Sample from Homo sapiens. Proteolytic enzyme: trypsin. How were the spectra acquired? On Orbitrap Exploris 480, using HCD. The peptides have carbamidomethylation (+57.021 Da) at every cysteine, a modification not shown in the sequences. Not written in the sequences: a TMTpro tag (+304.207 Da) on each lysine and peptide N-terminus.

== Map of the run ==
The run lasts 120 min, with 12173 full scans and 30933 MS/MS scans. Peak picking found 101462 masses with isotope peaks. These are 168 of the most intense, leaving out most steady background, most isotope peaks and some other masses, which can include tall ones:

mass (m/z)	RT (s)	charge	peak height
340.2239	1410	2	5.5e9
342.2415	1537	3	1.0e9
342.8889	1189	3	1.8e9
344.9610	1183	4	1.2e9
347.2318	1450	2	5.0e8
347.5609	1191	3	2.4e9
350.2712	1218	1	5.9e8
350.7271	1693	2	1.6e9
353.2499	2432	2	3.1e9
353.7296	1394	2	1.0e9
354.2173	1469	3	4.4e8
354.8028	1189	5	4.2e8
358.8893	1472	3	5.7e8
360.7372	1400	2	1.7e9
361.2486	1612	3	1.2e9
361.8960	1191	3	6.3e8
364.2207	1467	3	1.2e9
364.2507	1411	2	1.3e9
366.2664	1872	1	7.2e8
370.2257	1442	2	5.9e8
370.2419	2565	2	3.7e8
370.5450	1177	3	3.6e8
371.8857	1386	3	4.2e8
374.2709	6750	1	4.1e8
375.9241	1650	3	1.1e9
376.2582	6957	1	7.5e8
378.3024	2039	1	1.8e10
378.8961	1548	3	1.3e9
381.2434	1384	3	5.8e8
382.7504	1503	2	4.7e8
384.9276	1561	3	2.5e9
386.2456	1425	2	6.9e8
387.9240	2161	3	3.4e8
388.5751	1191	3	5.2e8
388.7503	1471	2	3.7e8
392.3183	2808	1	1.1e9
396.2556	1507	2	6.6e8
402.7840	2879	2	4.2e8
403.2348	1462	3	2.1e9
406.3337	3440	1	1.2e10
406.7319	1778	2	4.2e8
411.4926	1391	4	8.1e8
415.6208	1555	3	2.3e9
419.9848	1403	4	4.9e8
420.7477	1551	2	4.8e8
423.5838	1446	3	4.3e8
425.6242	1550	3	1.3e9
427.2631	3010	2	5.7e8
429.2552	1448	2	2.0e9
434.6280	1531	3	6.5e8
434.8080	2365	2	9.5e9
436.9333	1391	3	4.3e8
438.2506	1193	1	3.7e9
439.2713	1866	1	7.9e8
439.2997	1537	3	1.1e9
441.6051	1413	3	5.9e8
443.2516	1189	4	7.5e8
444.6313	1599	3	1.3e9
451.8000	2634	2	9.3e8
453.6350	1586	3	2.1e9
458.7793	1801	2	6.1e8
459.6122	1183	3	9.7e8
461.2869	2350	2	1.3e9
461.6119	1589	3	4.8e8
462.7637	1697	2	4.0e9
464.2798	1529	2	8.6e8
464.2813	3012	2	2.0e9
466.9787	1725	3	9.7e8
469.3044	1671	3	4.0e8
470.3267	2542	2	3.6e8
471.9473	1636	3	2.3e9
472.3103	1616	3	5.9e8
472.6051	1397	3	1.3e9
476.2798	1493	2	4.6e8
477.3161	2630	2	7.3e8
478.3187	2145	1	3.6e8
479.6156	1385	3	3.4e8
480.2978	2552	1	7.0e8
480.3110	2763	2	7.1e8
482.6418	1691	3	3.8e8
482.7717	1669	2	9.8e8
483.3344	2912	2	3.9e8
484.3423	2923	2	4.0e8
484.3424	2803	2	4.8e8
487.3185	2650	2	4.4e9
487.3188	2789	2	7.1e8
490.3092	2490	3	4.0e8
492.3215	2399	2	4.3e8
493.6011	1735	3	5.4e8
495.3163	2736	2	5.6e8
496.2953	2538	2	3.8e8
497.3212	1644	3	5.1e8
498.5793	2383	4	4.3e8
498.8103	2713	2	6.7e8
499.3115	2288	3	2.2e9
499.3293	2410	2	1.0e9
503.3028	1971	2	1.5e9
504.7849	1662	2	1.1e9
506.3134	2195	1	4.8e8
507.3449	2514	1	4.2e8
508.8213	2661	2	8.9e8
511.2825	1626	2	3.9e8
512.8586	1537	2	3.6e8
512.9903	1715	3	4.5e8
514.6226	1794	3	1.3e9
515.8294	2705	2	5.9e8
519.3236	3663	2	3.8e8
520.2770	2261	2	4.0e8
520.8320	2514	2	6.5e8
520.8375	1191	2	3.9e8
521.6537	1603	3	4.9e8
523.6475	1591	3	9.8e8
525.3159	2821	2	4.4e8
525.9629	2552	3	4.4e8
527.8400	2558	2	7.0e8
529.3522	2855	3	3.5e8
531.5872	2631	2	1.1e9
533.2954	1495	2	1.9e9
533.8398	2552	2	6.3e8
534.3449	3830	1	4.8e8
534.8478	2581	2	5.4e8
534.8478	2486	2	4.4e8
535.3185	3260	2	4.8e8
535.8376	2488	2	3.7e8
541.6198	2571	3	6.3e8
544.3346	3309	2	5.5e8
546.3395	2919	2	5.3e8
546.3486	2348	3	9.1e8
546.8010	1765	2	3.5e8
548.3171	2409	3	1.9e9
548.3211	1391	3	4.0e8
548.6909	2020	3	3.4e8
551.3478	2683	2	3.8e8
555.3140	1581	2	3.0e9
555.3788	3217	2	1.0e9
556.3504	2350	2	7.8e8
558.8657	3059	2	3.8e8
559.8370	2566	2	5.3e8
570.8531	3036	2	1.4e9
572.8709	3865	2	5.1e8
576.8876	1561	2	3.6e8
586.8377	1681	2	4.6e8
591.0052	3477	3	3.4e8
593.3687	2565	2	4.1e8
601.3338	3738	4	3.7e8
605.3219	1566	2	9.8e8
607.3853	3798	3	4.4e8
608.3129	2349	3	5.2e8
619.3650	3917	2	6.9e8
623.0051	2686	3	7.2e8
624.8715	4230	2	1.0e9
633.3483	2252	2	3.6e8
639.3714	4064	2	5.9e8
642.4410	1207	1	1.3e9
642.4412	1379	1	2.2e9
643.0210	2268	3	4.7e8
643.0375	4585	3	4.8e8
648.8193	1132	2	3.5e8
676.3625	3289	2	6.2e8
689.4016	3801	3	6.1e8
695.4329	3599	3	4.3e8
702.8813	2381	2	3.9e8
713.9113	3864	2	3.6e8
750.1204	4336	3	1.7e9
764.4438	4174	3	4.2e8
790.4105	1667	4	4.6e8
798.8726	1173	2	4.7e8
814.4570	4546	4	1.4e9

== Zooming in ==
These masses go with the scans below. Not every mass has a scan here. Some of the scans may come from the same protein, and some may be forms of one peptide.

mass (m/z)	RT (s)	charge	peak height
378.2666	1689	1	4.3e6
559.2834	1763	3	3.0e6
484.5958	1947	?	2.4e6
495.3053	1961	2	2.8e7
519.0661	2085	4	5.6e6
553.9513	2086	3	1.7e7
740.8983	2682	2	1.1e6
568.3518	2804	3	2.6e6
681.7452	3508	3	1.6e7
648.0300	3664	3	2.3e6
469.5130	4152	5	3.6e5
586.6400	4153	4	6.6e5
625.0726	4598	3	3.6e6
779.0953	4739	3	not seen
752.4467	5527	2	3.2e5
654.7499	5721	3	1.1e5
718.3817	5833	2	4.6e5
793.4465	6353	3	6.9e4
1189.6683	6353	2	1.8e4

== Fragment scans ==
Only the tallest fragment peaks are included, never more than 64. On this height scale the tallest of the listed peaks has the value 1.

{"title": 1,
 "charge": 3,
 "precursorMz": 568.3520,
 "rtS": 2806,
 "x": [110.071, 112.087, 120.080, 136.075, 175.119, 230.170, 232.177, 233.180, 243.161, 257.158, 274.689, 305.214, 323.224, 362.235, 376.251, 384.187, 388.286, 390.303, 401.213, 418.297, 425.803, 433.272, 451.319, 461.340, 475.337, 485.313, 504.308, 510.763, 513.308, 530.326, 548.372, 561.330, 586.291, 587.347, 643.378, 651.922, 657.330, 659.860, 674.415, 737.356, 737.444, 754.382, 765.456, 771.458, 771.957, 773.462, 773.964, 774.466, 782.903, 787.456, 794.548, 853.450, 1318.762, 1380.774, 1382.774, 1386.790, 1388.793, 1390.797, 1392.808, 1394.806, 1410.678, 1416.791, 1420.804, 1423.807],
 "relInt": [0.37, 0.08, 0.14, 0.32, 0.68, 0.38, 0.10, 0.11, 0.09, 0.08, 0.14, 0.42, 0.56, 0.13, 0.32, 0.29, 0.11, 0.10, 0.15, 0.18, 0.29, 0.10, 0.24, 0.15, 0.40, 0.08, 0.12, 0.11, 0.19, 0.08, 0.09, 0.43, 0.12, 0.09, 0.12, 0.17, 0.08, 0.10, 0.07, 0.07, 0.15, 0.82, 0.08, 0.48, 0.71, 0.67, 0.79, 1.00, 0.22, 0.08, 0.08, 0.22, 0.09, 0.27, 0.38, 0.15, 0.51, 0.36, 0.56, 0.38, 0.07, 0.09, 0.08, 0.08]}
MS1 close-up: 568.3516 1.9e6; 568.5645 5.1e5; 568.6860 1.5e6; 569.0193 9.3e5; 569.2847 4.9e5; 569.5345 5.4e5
Leading candidate: LKVPAGQPER [0.99]
Peak assignments:
ion	m/z
y_7	754.382
y_1	175.119
cleaved tag	305.214
b_3++	475.337
b_2++	425.803
y_3-NH3	384.187
y_8	853.450
b_1	418.297
b_7++	651.922
y_3	401.213
y_5	586.291
y_9++	643.378
a_1	390.303
imm. R-NH3	112.087
y_6	657.330
y_7-NH3	737.356

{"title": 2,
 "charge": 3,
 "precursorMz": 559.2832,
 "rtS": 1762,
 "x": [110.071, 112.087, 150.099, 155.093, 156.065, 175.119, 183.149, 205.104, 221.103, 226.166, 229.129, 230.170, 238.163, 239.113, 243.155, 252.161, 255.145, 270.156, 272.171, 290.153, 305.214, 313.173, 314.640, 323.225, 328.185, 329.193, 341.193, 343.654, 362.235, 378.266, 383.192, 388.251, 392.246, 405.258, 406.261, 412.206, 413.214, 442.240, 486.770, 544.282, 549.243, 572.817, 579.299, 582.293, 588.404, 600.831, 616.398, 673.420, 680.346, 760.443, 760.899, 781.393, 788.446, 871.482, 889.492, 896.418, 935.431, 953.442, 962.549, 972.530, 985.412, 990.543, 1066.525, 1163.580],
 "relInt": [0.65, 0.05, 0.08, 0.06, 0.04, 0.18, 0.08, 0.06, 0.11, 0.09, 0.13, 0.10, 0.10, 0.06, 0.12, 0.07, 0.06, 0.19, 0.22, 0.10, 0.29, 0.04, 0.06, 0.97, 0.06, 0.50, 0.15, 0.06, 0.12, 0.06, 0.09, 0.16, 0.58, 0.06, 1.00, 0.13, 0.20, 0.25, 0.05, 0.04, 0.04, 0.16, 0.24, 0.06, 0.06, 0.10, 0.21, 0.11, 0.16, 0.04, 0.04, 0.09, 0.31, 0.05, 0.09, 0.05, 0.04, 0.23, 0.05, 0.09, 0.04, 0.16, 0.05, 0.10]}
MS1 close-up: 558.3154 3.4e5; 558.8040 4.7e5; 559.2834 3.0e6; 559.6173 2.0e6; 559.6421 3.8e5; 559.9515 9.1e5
Leading candidate: no confident match

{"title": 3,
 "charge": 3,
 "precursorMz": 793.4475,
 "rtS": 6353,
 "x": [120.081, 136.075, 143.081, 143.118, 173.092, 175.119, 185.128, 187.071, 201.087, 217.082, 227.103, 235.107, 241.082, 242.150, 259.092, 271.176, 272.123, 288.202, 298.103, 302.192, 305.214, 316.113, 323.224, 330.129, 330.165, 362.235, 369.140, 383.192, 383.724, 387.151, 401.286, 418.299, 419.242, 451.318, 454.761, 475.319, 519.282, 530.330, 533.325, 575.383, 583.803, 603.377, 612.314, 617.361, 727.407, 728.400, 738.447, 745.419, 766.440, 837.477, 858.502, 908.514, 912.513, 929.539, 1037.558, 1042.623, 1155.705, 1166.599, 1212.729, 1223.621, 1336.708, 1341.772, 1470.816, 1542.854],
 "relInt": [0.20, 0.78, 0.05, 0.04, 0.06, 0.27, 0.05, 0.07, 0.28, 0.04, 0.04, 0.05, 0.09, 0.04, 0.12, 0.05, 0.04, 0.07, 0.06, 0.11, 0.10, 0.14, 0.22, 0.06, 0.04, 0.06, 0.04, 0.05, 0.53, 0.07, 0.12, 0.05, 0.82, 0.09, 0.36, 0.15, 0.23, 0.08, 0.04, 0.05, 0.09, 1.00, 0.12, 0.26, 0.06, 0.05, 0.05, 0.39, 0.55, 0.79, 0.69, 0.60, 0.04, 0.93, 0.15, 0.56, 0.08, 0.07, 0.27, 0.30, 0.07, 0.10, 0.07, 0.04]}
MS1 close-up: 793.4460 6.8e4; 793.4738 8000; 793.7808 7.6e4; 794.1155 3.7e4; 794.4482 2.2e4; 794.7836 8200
Leading candidate: GLQYAAQ[+0.9840]EGLLALQSELLR [0.99]
Peak assignments:
ion	m/z
b_3	603.377
y_8	929.539
b_5	837.477
imm. Y	136.075
y_7	858.502
b_6	908.514
y_9	1042.623
b_4	766.440
y_6	745.419
b_9	1223.621
internal-AQ[+0.9840]	201.087
y_1	175.119
y_11	1212.729
y_5	617.361
b_7	1037.558
b_2	475.319
internal-Q[+0.9840]EG	316.113
y_3	401.286
internal-Q[+0.9840]E	259.092
cleaved tag	305.214
y_12	1341.772
internal-Q[+0.9840]E-H2O	241.082
y_4	530.330
y_10	1155.705
b_8	1166.599
internal-AQ[+0.9840]EG	387.151
y_13	1470.816
internal-EG	187.071
y_2	288.202
b_10	1336.708
y_6-H2O	727.407
internal-AQ[+0.9840]E	330.129
internal-Q[+0.9840]EG-H2O	298.103
b_1	362.235
internal-AQ[+0.9840]-CO	173.092
internal-LA	185.128
a_4	738.447
internal-YA	235.107
y_2-NH3	271.176
a_3	575.383
internal-AA	143.081
internal-SE	217.082
internal-LQ	242.150
internal-SEL	330.165
y_8-NH3	912.513
internal-AAQ[+0.9840]	272.123

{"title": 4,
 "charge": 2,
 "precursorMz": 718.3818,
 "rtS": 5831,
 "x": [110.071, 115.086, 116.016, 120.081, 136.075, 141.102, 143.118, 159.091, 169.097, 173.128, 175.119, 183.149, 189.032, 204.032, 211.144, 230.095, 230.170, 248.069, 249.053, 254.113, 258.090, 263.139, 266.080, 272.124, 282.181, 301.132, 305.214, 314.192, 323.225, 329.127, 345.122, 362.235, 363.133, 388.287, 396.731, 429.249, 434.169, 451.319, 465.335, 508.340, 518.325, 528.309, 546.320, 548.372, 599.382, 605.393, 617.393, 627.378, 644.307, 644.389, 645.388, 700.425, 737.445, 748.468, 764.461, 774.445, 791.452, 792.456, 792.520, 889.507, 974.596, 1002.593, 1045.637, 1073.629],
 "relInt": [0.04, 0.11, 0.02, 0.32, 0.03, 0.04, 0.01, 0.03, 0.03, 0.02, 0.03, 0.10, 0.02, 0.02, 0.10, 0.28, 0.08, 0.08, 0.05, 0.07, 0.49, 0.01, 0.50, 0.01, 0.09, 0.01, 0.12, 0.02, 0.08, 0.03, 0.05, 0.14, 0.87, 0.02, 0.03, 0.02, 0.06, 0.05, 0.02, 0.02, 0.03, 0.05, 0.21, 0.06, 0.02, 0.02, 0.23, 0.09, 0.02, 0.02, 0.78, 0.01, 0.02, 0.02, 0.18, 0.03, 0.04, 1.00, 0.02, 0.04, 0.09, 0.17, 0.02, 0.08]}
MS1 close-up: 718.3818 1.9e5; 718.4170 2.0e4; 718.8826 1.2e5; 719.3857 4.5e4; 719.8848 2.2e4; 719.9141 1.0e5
Leading candidate: GPSVFPLAPCS [0.99]
Peak assignments:
ion	m/z
b_5	792.456
y_3	363.133
b_4	645.388
y_2	266.080
internal-PC	258.090
imm. F	120.081
internal-PC-CO	230.095
a_4	617.393
b_3	546.320
a_5	764.461
b_7	1002.593
b_1	362.235
cleaved tag	305.214
internal-PL-CO	183.149
internal-PL	211.144
b_4-H2O	627.378
internal-PLA	282.181
a_7	974.596
b_8	1073.629
y_2-H2O	248.069
y_4	434.169
b_3-H2O	528.309
y_3-H2O	345.122
b_6	889.507
internal-AP-CO	141.102
a_3	518.325
b_5-H2O	774.445
internal-AP	169.097
internal-APC	329.127
a_8	1045.637
y_6	644.307
internal-FPLA	429.249

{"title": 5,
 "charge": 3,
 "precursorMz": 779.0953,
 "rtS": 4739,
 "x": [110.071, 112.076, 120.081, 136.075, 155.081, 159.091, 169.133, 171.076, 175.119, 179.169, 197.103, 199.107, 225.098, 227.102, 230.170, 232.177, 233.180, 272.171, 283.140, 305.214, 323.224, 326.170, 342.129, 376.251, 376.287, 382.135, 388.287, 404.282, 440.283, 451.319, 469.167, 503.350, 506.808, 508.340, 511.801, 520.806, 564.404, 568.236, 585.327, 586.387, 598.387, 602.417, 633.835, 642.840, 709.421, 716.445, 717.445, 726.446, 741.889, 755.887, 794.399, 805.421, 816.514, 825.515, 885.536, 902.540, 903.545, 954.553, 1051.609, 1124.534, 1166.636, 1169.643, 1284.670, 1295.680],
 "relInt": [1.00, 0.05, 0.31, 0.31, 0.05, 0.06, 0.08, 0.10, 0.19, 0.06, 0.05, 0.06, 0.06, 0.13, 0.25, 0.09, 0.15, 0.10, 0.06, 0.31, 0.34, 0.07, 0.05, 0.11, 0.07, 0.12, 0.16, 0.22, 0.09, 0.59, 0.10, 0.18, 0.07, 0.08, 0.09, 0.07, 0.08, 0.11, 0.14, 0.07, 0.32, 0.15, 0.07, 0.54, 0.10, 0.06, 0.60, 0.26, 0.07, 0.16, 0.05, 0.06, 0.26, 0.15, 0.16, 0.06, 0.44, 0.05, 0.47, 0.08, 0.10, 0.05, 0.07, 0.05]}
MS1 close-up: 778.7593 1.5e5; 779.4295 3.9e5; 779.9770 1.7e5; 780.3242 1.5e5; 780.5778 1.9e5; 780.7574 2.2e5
Leading candidate: VVVDVSHEDPEVQFK [0.99]
Peak assignments:
ion	m/z
imm. H	110.071
b_4	717.445
y_1	451.319
b_9++	642.840
y_6	1051.609
b_6	903.545
y_2	598.387
cleaved tag	305.214
imm. F	120.081
y_3	726.446
b_5	816.514
b_1	404.282
b_2	503.350
b_11++	755.887
b_6-H2O	885.536
b_3	602.417
y_4	825.515
b_8++	585.327
internal-PE	227.102
internal-HED	382.135
y_7	1166.636
y_3-NH3	709.421
internal-SHED	469.167
b_7-H2O++	511.801
a_1	376.287
b_7++	520.806
b_9	1284.670
internal-PEV	326.170
b_9-H2O++	633.835
internal-SH	225.098
b_12++	805.421
internal-PE-CO	199.107
internal-SH-CO	197.103
y_8	1295.680
y_5	954.553
b_8	1169.643
internal-EDP	342.129

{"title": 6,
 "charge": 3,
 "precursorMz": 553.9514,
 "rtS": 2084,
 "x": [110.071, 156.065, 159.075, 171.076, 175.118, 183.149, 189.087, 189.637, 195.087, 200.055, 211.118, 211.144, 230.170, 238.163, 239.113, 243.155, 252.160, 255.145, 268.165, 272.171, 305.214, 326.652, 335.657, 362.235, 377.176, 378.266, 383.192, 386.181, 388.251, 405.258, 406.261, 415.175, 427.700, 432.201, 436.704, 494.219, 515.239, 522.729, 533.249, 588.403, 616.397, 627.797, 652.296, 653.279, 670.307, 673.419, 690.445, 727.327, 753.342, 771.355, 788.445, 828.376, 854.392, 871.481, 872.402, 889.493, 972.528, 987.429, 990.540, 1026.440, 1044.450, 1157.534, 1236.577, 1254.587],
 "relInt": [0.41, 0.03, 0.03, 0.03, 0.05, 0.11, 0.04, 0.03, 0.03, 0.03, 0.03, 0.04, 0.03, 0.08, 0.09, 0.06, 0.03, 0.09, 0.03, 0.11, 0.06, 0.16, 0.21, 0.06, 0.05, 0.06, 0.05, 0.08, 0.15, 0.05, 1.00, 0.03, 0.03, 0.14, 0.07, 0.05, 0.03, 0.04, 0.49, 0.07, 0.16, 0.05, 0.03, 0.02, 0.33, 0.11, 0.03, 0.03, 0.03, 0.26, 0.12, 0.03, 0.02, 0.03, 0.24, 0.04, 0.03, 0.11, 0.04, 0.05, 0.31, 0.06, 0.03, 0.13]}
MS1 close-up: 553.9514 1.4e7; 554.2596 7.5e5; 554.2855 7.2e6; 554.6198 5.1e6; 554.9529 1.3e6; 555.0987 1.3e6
Leading candidate: TPLGDTTHTCPR [0.99]
Peak assignments:
ion	m/z
b_1	406.261
y_4	533.249
imm. H	110.071
y_5	670.307
y_9	1044.450
y_6	771.355
y_7	872.402
y_5++	335.657
b_3	616.397
y_5-H2O++	326.652
y_3	432.201
y_11	1254.587
b_5	788.445
b_4	673.419
y_2	272.171
y_8	987.429
internal-PL-CO	183.149
y_2-NH3	255.145
internal-TH	239.113
y_6++	386.181
a_3	588.403
y_7++	436.704
y_10	1157.534
cleaved tag	305.214
a_1	378.266
y_1	175.118
y_11++	627.797
y_9-H2O	1026.440
y_6-H2O++	377.176
internal-PLGD	383.192
y_8++	494.219
b_6	889.493
b_7	990.540
internal-PL	211.144
y_9++	522.729
internal-PLG	268.165
y_6-H2O	753.342
y_11-H2O	1236.577
internal-TH-CO	211.118
y_7-H2O++	427.700
y_5-H2O	652.296
y_3-NH3	415.175
y_4-H2O	515.239
b_7-H2O	972.528
b_6-H2O	871.481
y_7-H2O	854.392
y_5-NH3	653.279

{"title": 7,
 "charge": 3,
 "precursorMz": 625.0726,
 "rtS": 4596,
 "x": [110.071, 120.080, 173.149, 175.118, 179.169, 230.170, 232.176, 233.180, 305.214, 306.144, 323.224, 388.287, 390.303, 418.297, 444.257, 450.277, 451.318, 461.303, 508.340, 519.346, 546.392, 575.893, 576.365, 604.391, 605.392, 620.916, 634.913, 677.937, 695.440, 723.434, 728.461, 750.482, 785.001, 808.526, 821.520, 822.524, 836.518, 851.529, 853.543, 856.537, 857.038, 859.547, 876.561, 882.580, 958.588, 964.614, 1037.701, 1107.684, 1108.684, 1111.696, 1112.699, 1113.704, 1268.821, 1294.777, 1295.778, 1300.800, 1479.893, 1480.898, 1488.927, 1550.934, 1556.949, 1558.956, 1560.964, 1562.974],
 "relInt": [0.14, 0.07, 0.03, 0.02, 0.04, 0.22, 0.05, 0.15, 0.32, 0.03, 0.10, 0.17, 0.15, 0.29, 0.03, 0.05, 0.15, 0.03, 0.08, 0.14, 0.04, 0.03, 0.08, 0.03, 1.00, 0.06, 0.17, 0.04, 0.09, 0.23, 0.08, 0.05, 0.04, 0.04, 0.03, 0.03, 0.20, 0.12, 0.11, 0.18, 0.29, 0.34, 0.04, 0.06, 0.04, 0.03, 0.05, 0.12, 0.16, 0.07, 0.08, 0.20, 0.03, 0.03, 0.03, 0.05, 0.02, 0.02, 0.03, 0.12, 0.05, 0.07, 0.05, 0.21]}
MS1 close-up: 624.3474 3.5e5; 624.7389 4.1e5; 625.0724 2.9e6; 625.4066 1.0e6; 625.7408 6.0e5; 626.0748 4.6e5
Leading candidate: ITGFLKPGK [0.99]
Peak assignments:
ion	m/z
y_3	605.392
cleaved tag	305.214
b_1	418.297
b_4	723.434
b_5	836.518
b_6++	634.913
a_1	390.303
y_1	451.318
b_2	519.346
a_4	695.440
y_2	508.340
b_3	576.365
y_8++	728.461
imm. F	120.080
internal-GFLK	750.482
y_4	1037.701
a_5	808.526
y_7++	677.937
b_6	1268.821
y_5++	575.893
internal-TGF	306.144

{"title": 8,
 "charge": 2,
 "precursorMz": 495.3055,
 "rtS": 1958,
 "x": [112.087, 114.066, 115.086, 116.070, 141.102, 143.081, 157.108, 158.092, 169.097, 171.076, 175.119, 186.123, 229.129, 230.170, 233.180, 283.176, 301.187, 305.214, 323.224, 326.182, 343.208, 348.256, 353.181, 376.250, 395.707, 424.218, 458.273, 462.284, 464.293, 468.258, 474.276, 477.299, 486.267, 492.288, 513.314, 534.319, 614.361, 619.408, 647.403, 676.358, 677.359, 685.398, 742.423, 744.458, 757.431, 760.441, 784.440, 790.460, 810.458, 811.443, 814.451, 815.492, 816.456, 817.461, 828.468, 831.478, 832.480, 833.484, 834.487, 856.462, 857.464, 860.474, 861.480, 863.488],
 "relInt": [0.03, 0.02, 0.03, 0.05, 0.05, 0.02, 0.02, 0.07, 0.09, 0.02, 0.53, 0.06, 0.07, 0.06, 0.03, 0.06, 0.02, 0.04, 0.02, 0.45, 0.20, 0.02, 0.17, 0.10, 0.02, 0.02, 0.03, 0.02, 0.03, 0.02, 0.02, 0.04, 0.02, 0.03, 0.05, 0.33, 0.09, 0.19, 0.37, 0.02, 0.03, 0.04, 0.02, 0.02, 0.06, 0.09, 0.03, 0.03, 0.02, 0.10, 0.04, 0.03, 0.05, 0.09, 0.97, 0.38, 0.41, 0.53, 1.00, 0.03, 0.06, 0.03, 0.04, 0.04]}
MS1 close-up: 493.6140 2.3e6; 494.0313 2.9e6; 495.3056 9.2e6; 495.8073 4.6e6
Leading candidate: ATGIPAR [0.99]
Peak assignments:
ion	m/z
y_1	175.119
y_3-NH3	326.182
b_4	647.403
b_3	534.319
y_3	343.208
a_4	619.408
b_1	376.250
y_6	614.361
y_1-NH3	158.092
y_2-NH3	229.129
y_5	513.314
cleaved tag	305.214
b_2	477.299
imm. R-NH3	112.087
b_6	815.492
a_1	348.256
y_1-H2O	157.108
b_5	744.458

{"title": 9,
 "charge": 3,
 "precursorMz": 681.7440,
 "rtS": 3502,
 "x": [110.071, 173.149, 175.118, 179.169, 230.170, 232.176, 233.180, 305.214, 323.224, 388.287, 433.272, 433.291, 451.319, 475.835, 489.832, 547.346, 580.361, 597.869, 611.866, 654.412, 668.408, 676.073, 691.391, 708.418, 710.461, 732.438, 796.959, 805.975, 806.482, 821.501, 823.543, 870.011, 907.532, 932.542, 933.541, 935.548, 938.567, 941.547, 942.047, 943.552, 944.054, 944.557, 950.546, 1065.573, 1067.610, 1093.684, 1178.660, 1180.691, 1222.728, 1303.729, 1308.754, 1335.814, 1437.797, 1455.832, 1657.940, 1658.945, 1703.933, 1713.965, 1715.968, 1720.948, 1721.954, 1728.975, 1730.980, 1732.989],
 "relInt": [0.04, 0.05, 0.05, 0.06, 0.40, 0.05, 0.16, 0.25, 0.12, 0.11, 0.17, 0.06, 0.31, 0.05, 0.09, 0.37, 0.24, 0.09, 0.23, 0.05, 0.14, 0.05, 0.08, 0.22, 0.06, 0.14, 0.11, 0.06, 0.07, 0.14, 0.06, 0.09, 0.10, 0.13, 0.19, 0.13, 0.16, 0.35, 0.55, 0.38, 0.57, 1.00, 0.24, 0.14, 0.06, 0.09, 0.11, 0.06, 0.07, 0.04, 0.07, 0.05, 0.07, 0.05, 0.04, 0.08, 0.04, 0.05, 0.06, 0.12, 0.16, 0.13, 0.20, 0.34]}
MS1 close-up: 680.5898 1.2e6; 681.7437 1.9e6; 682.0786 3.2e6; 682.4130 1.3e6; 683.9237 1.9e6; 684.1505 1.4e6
Leading candidate: QIKDLEQEK [0.55] or QIKDELQEK [0.20] or something unlisted [0.25]
The order of two neighbouring residues is in doubt.
Peak assignments, taking the likeliest candidate:
ion	m/z
b_4++	547.346
y_1	451.319
cleaved tag	305.214
y_2	580.361
y_5	950.546
y_3	708.418
b_1	433.272
y_6	1065.573
b_7++	732.438
b_6++	668.408
y_5-H2O	932.542
b_8++	796.959
b_3++	489.832
b_4	1093.684
y_3-NH3	691.391
y_8++ M+1	806.482
y_8++	805.975
b_6	1335.814
precursor-NH3+++	676.073

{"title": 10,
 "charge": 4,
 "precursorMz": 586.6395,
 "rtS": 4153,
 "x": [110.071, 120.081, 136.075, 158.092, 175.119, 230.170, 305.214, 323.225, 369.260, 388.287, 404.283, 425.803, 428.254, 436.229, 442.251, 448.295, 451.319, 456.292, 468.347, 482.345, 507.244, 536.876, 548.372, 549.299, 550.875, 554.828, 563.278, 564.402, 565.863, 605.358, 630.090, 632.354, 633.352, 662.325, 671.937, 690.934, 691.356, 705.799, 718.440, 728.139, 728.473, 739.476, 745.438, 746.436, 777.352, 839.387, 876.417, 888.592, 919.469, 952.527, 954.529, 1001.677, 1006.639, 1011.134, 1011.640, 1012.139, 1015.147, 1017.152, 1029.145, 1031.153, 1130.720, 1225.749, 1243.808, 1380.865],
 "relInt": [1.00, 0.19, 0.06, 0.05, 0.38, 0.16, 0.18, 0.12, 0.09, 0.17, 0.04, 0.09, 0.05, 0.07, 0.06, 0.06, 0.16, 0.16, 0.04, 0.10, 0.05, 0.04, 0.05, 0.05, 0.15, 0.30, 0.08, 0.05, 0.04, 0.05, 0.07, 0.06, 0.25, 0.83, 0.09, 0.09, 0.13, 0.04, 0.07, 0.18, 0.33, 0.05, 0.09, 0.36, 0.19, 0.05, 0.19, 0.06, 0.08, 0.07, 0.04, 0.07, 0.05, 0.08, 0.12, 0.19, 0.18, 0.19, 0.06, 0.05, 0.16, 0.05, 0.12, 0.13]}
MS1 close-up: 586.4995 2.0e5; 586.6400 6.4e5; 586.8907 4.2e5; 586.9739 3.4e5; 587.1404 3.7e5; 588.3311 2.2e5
Leading candidate: KLIHLEIKPAIR [0.99]
Peak assignments:
ion	m/z
imm. H	110.071
y_1	175.119
b_7++	728.473
cleaved tag	305.214
y_7	1130.720
y_4	456.292
b_4++	550.875
y_9	1380.865
y_8	1243.808
b_3++	482.345
b_2++	425.803
b_1++	369.260
y_9++	690.934
b_6++	671.937
b_8+++	630.090
y_6	1001.677
b_6+++	448.295
y_5	888.592
y_1-NH3	158.092
y_7++	565.863

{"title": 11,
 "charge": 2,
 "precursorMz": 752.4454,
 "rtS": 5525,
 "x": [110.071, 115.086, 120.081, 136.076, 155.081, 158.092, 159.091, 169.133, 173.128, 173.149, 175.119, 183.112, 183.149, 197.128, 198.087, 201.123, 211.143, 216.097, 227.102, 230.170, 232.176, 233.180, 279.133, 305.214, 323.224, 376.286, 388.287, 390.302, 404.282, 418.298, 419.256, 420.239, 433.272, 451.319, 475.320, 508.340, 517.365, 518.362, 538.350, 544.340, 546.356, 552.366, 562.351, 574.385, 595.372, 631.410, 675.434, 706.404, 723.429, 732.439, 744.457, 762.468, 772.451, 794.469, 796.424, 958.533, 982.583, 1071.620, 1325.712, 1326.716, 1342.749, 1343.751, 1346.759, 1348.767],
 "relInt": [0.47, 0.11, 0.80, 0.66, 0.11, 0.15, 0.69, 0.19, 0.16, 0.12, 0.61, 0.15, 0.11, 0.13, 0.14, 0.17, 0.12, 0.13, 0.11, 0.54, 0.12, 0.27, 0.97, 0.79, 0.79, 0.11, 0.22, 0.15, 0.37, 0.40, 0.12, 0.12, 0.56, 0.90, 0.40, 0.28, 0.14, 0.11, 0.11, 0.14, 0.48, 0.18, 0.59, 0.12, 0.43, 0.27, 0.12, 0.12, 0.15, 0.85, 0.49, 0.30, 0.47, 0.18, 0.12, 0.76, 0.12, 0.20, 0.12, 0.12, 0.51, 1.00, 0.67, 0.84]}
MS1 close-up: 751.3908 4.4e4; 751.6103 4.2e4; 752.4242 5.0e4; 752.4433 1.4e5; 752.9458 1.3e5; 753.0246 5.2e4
Leading candidate: QLPEPLISFR [0.98]
Peak assignments:
ion	m/z
y_6	732.439
imm. F	120.081
cleaved tag	305.214
y_8	958.533
y_1	175.119
b_1	433.272
a_4	744.457
b_2	546.356
b_4	772.451
y_9	1071.620
y_1-NH3	158.092
b_6	982.583
a_2	518.362

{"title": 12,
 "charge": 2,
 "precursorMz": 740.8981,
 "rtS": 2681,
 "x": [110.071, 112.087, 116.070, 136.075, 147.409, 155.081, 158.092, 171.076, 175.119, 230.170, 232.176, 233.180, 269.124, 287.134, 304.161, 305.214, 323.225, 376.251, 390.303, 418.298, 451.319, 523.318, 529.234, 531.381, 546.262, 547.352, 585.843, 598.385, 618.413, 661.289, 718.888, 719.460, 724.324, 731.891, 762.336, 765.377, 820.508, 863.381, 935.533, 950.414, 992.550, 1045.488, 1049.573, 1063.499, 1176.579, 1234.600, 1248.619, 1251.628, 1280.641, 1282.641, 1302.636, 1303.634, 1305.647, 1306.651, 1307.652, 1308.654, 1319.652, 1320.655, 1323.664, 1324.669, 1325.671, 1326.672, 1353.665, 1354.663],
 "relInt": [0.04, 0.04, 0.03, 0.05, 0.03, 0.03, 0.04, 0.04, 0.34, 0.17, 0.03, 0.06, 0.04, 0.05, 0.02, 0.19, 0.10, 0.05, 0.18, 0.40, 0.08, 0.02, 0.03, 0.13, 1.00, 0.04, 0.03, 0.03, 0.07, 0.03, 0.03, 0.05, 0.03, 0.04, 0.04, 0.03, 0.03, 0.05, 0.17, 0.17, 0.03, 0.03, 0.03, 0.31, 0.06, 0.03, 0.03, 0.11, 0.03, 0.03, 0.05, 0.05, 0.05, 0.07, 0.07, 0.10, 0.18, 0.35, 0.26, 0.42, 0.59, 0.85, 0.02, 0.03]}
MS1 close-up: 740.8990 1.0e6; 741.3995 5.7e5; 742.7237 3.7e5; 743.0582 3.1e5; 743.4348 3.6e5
Leading candidate: IISTTN[+0.9840]GGQER [0.99]
Peak assignments:
ion	m/z
y_5	546.262
b_1	418.298
y_1	175.119
y_10	1063.499
cleaved tag	305.214
a_1	390.303
y_9	950.414
b_6	935.533
b_2	531.381
b_3	618.413
y_2-NH3	287.134
y_8	863.381
b_4	719.460
y_7	762.336
imm. R-NH3	112.087
y_1-NH3	158.092
precursor-H2O++	731.891
b_8	1049.573
y_5-NH3	529.234
y_6	661.289
b_7	992.550
y_10-H2O	1045.488
b_5	820.508
y_2	304.161

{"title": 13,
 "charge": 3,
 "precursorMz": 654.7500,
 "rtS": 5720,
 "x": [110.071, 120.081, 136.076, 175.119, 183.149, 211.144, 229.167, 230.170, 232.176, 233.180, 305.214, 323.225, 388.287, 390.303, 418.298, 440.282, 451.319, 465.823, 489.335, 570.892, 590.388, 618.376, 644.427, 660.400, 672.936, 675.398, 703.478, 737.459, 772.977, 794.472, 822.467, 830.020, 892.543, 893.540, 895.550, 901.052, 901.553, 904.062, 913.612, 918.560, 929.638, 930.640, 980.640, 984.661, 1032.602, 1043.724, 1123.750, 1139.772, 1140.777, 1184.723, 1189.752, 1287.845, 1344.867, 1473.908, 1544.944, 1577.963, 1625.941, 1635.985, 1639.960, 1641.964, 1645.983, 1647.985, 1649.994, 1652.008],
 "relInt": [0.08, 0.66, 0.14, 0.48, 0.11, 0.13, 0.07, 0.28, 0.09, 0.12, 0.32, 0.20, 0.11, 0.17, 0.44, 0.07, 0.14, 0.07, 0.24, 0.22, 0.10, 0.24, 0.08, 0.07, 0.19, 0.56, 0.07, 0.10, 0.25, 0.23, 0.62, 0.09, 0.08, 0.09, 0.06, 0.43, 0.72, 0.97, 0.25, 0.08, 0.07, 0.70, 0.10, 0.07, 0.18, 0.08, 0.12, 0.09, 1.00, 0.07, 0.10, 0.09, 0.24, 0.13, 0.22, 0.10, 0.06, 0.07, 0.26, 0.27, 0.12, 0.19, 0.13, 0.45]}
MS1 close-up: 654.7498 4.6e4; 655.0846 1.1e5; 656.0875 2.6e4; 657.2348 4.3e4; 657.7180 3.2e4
Leading candidate: LAEGFPLPLLKR [0.99]
Peak assignments:
ion	m/z
y_7	1140.777
y_5	930.640
imm. F	120.081
b_5	822.467
b_4	675.398
y_1	175.119
b_1	418.298
cleaved tag	305.214
y_11++	772.977
y_5-NH3	913.612
b_3	618.376
y_9	1344.867
b_2	489.335
a_5	794.472
y_11	1544.944
y_7++	570.892
y_9++	672.936
b_7	1032.602
a_1	390.303
internal-PL	211.144
y_10	1473.908
y_7-NH3	1123.750
internal-PL-CO	183.149
a_3	590.388
y_10++	737.459
y_8	1287.845
y_6	1043.724
y_8++	644.427
y_5++	465.823
y_3-NH3	703.478

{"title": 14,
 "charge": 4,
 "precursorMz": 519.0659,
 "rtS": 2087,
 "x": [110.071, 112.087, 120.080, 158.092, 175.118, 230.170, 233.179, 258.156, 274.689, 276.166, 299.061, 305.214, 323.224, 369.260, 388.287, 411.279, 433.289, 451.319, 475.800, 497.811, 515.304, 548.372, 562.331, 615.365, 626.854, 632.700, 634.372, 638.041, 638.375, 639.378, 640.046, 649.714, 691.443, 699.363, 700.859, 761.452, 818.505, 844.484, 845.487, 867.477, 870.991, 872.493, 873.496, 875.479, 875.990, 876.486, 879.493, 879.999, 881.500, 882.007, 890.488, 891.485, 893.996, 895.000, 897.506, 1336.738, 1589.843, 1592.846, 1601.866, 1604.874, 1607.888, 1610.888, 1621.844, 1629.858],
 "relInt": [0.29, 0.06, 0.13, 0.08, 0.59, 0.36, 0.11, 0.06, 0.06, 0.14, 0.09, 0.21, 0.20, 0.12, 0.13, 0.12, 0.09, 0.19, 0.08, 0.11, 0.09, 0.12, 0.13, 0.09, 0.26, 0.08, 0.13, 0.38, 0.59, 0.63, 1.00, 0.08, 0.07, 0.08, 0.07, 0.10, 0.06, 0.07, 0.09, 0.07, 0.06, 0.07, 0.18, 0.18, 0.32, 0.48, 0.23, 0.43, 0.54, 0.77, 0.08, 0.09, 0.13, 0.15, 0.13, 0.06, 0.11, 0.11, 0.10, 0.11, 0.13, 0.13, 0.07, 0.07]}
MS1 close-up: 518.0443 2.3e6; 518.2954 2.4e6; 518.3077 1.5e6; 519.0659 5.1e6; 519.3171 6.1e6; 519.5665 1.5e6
Leading candidate: KQEEELTKR [0.90]
Peak assignments:
ion	m/z
y_1	175.118
b_5++	626.854
cleaved tag	305.214
b_4++	562.331
y_4++	411.279
b_1++	369.260
b_3++	497.811
b_2++	433.289
y_5++	475.800
y_1-NH3	158.092
y_3-NH3	691.443
imm. R-NH3	112.087
y_8	1336.738

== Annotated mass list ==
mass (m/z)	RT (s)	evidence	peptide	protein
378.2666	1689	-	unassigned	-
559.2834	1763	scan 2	unassigned	-
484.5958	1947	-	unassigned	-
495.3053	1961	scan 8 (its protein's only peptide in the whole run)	ATGIPAR	IGKV3D-11 (or a close relative) (rests on one peptide)
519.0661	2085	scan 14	KQEEELTKR	UBXN4
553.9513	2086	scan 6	TPLGDTTHTCPR	IGHG3
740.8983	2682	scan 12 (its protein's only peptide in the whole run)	IISTTN[+0.9840]GGQER	MAOB (rests on one peptide)
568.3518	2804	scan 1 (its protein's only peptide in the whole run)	LKVPAGQPER	UBA7 (rests on one peptide)
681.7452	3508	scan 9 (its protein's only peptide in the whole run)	QIKDLEQEK (uncertain)	CCDC88C, if the peptide is right (rests on one peptide)
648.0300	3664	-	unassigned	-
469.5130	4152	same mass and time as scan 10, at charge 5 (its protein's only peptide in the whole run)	KLIHLEIKPAIR	MAP2K1 (or a close relative) (rests on one peptide)
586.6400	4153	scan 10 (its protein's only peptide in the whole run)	KLIHLEIKPAIR	MAP2K1 (or a close relative) (rests on one peptide)
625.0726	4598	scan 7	ITGFLKPGK	LBP
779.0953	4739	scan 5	VVVDVSHEDPEVQFK	IGHG3
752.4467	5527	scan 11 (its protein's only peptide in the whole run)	QLPEPLISFR	ARHGAP45 (rests on one peptide)
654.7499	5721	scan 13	LAEGFPLPLLKR	LBP
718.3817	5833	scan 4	GPSVFPLAPCS	IGHG3 (or a close relative)
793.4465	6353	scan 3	GLQYAAQ[+0.9840]EGLLALQSELLR	LBP
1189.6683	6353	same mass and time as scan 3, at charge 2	GLQYAAQ[+0.9840]EGLLALQSELLR	LBP

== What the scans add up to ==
- Scans 3, 7 and 13: 3 peptides of Lipopolysaccharide-binding protein (LBP, P18428). These scans cover residues 38-56, 398-406 and 444-455 of its 481 residues.
- Scans 4, 5 and 6: 3 peptides of Immunoglobulin heavy constant gamma 3 (IGHG3, P01860). These scans cover residues 5-15, 102-113 and 192-206 of its 446 residues. 1 of the peptides could also come from a close relative.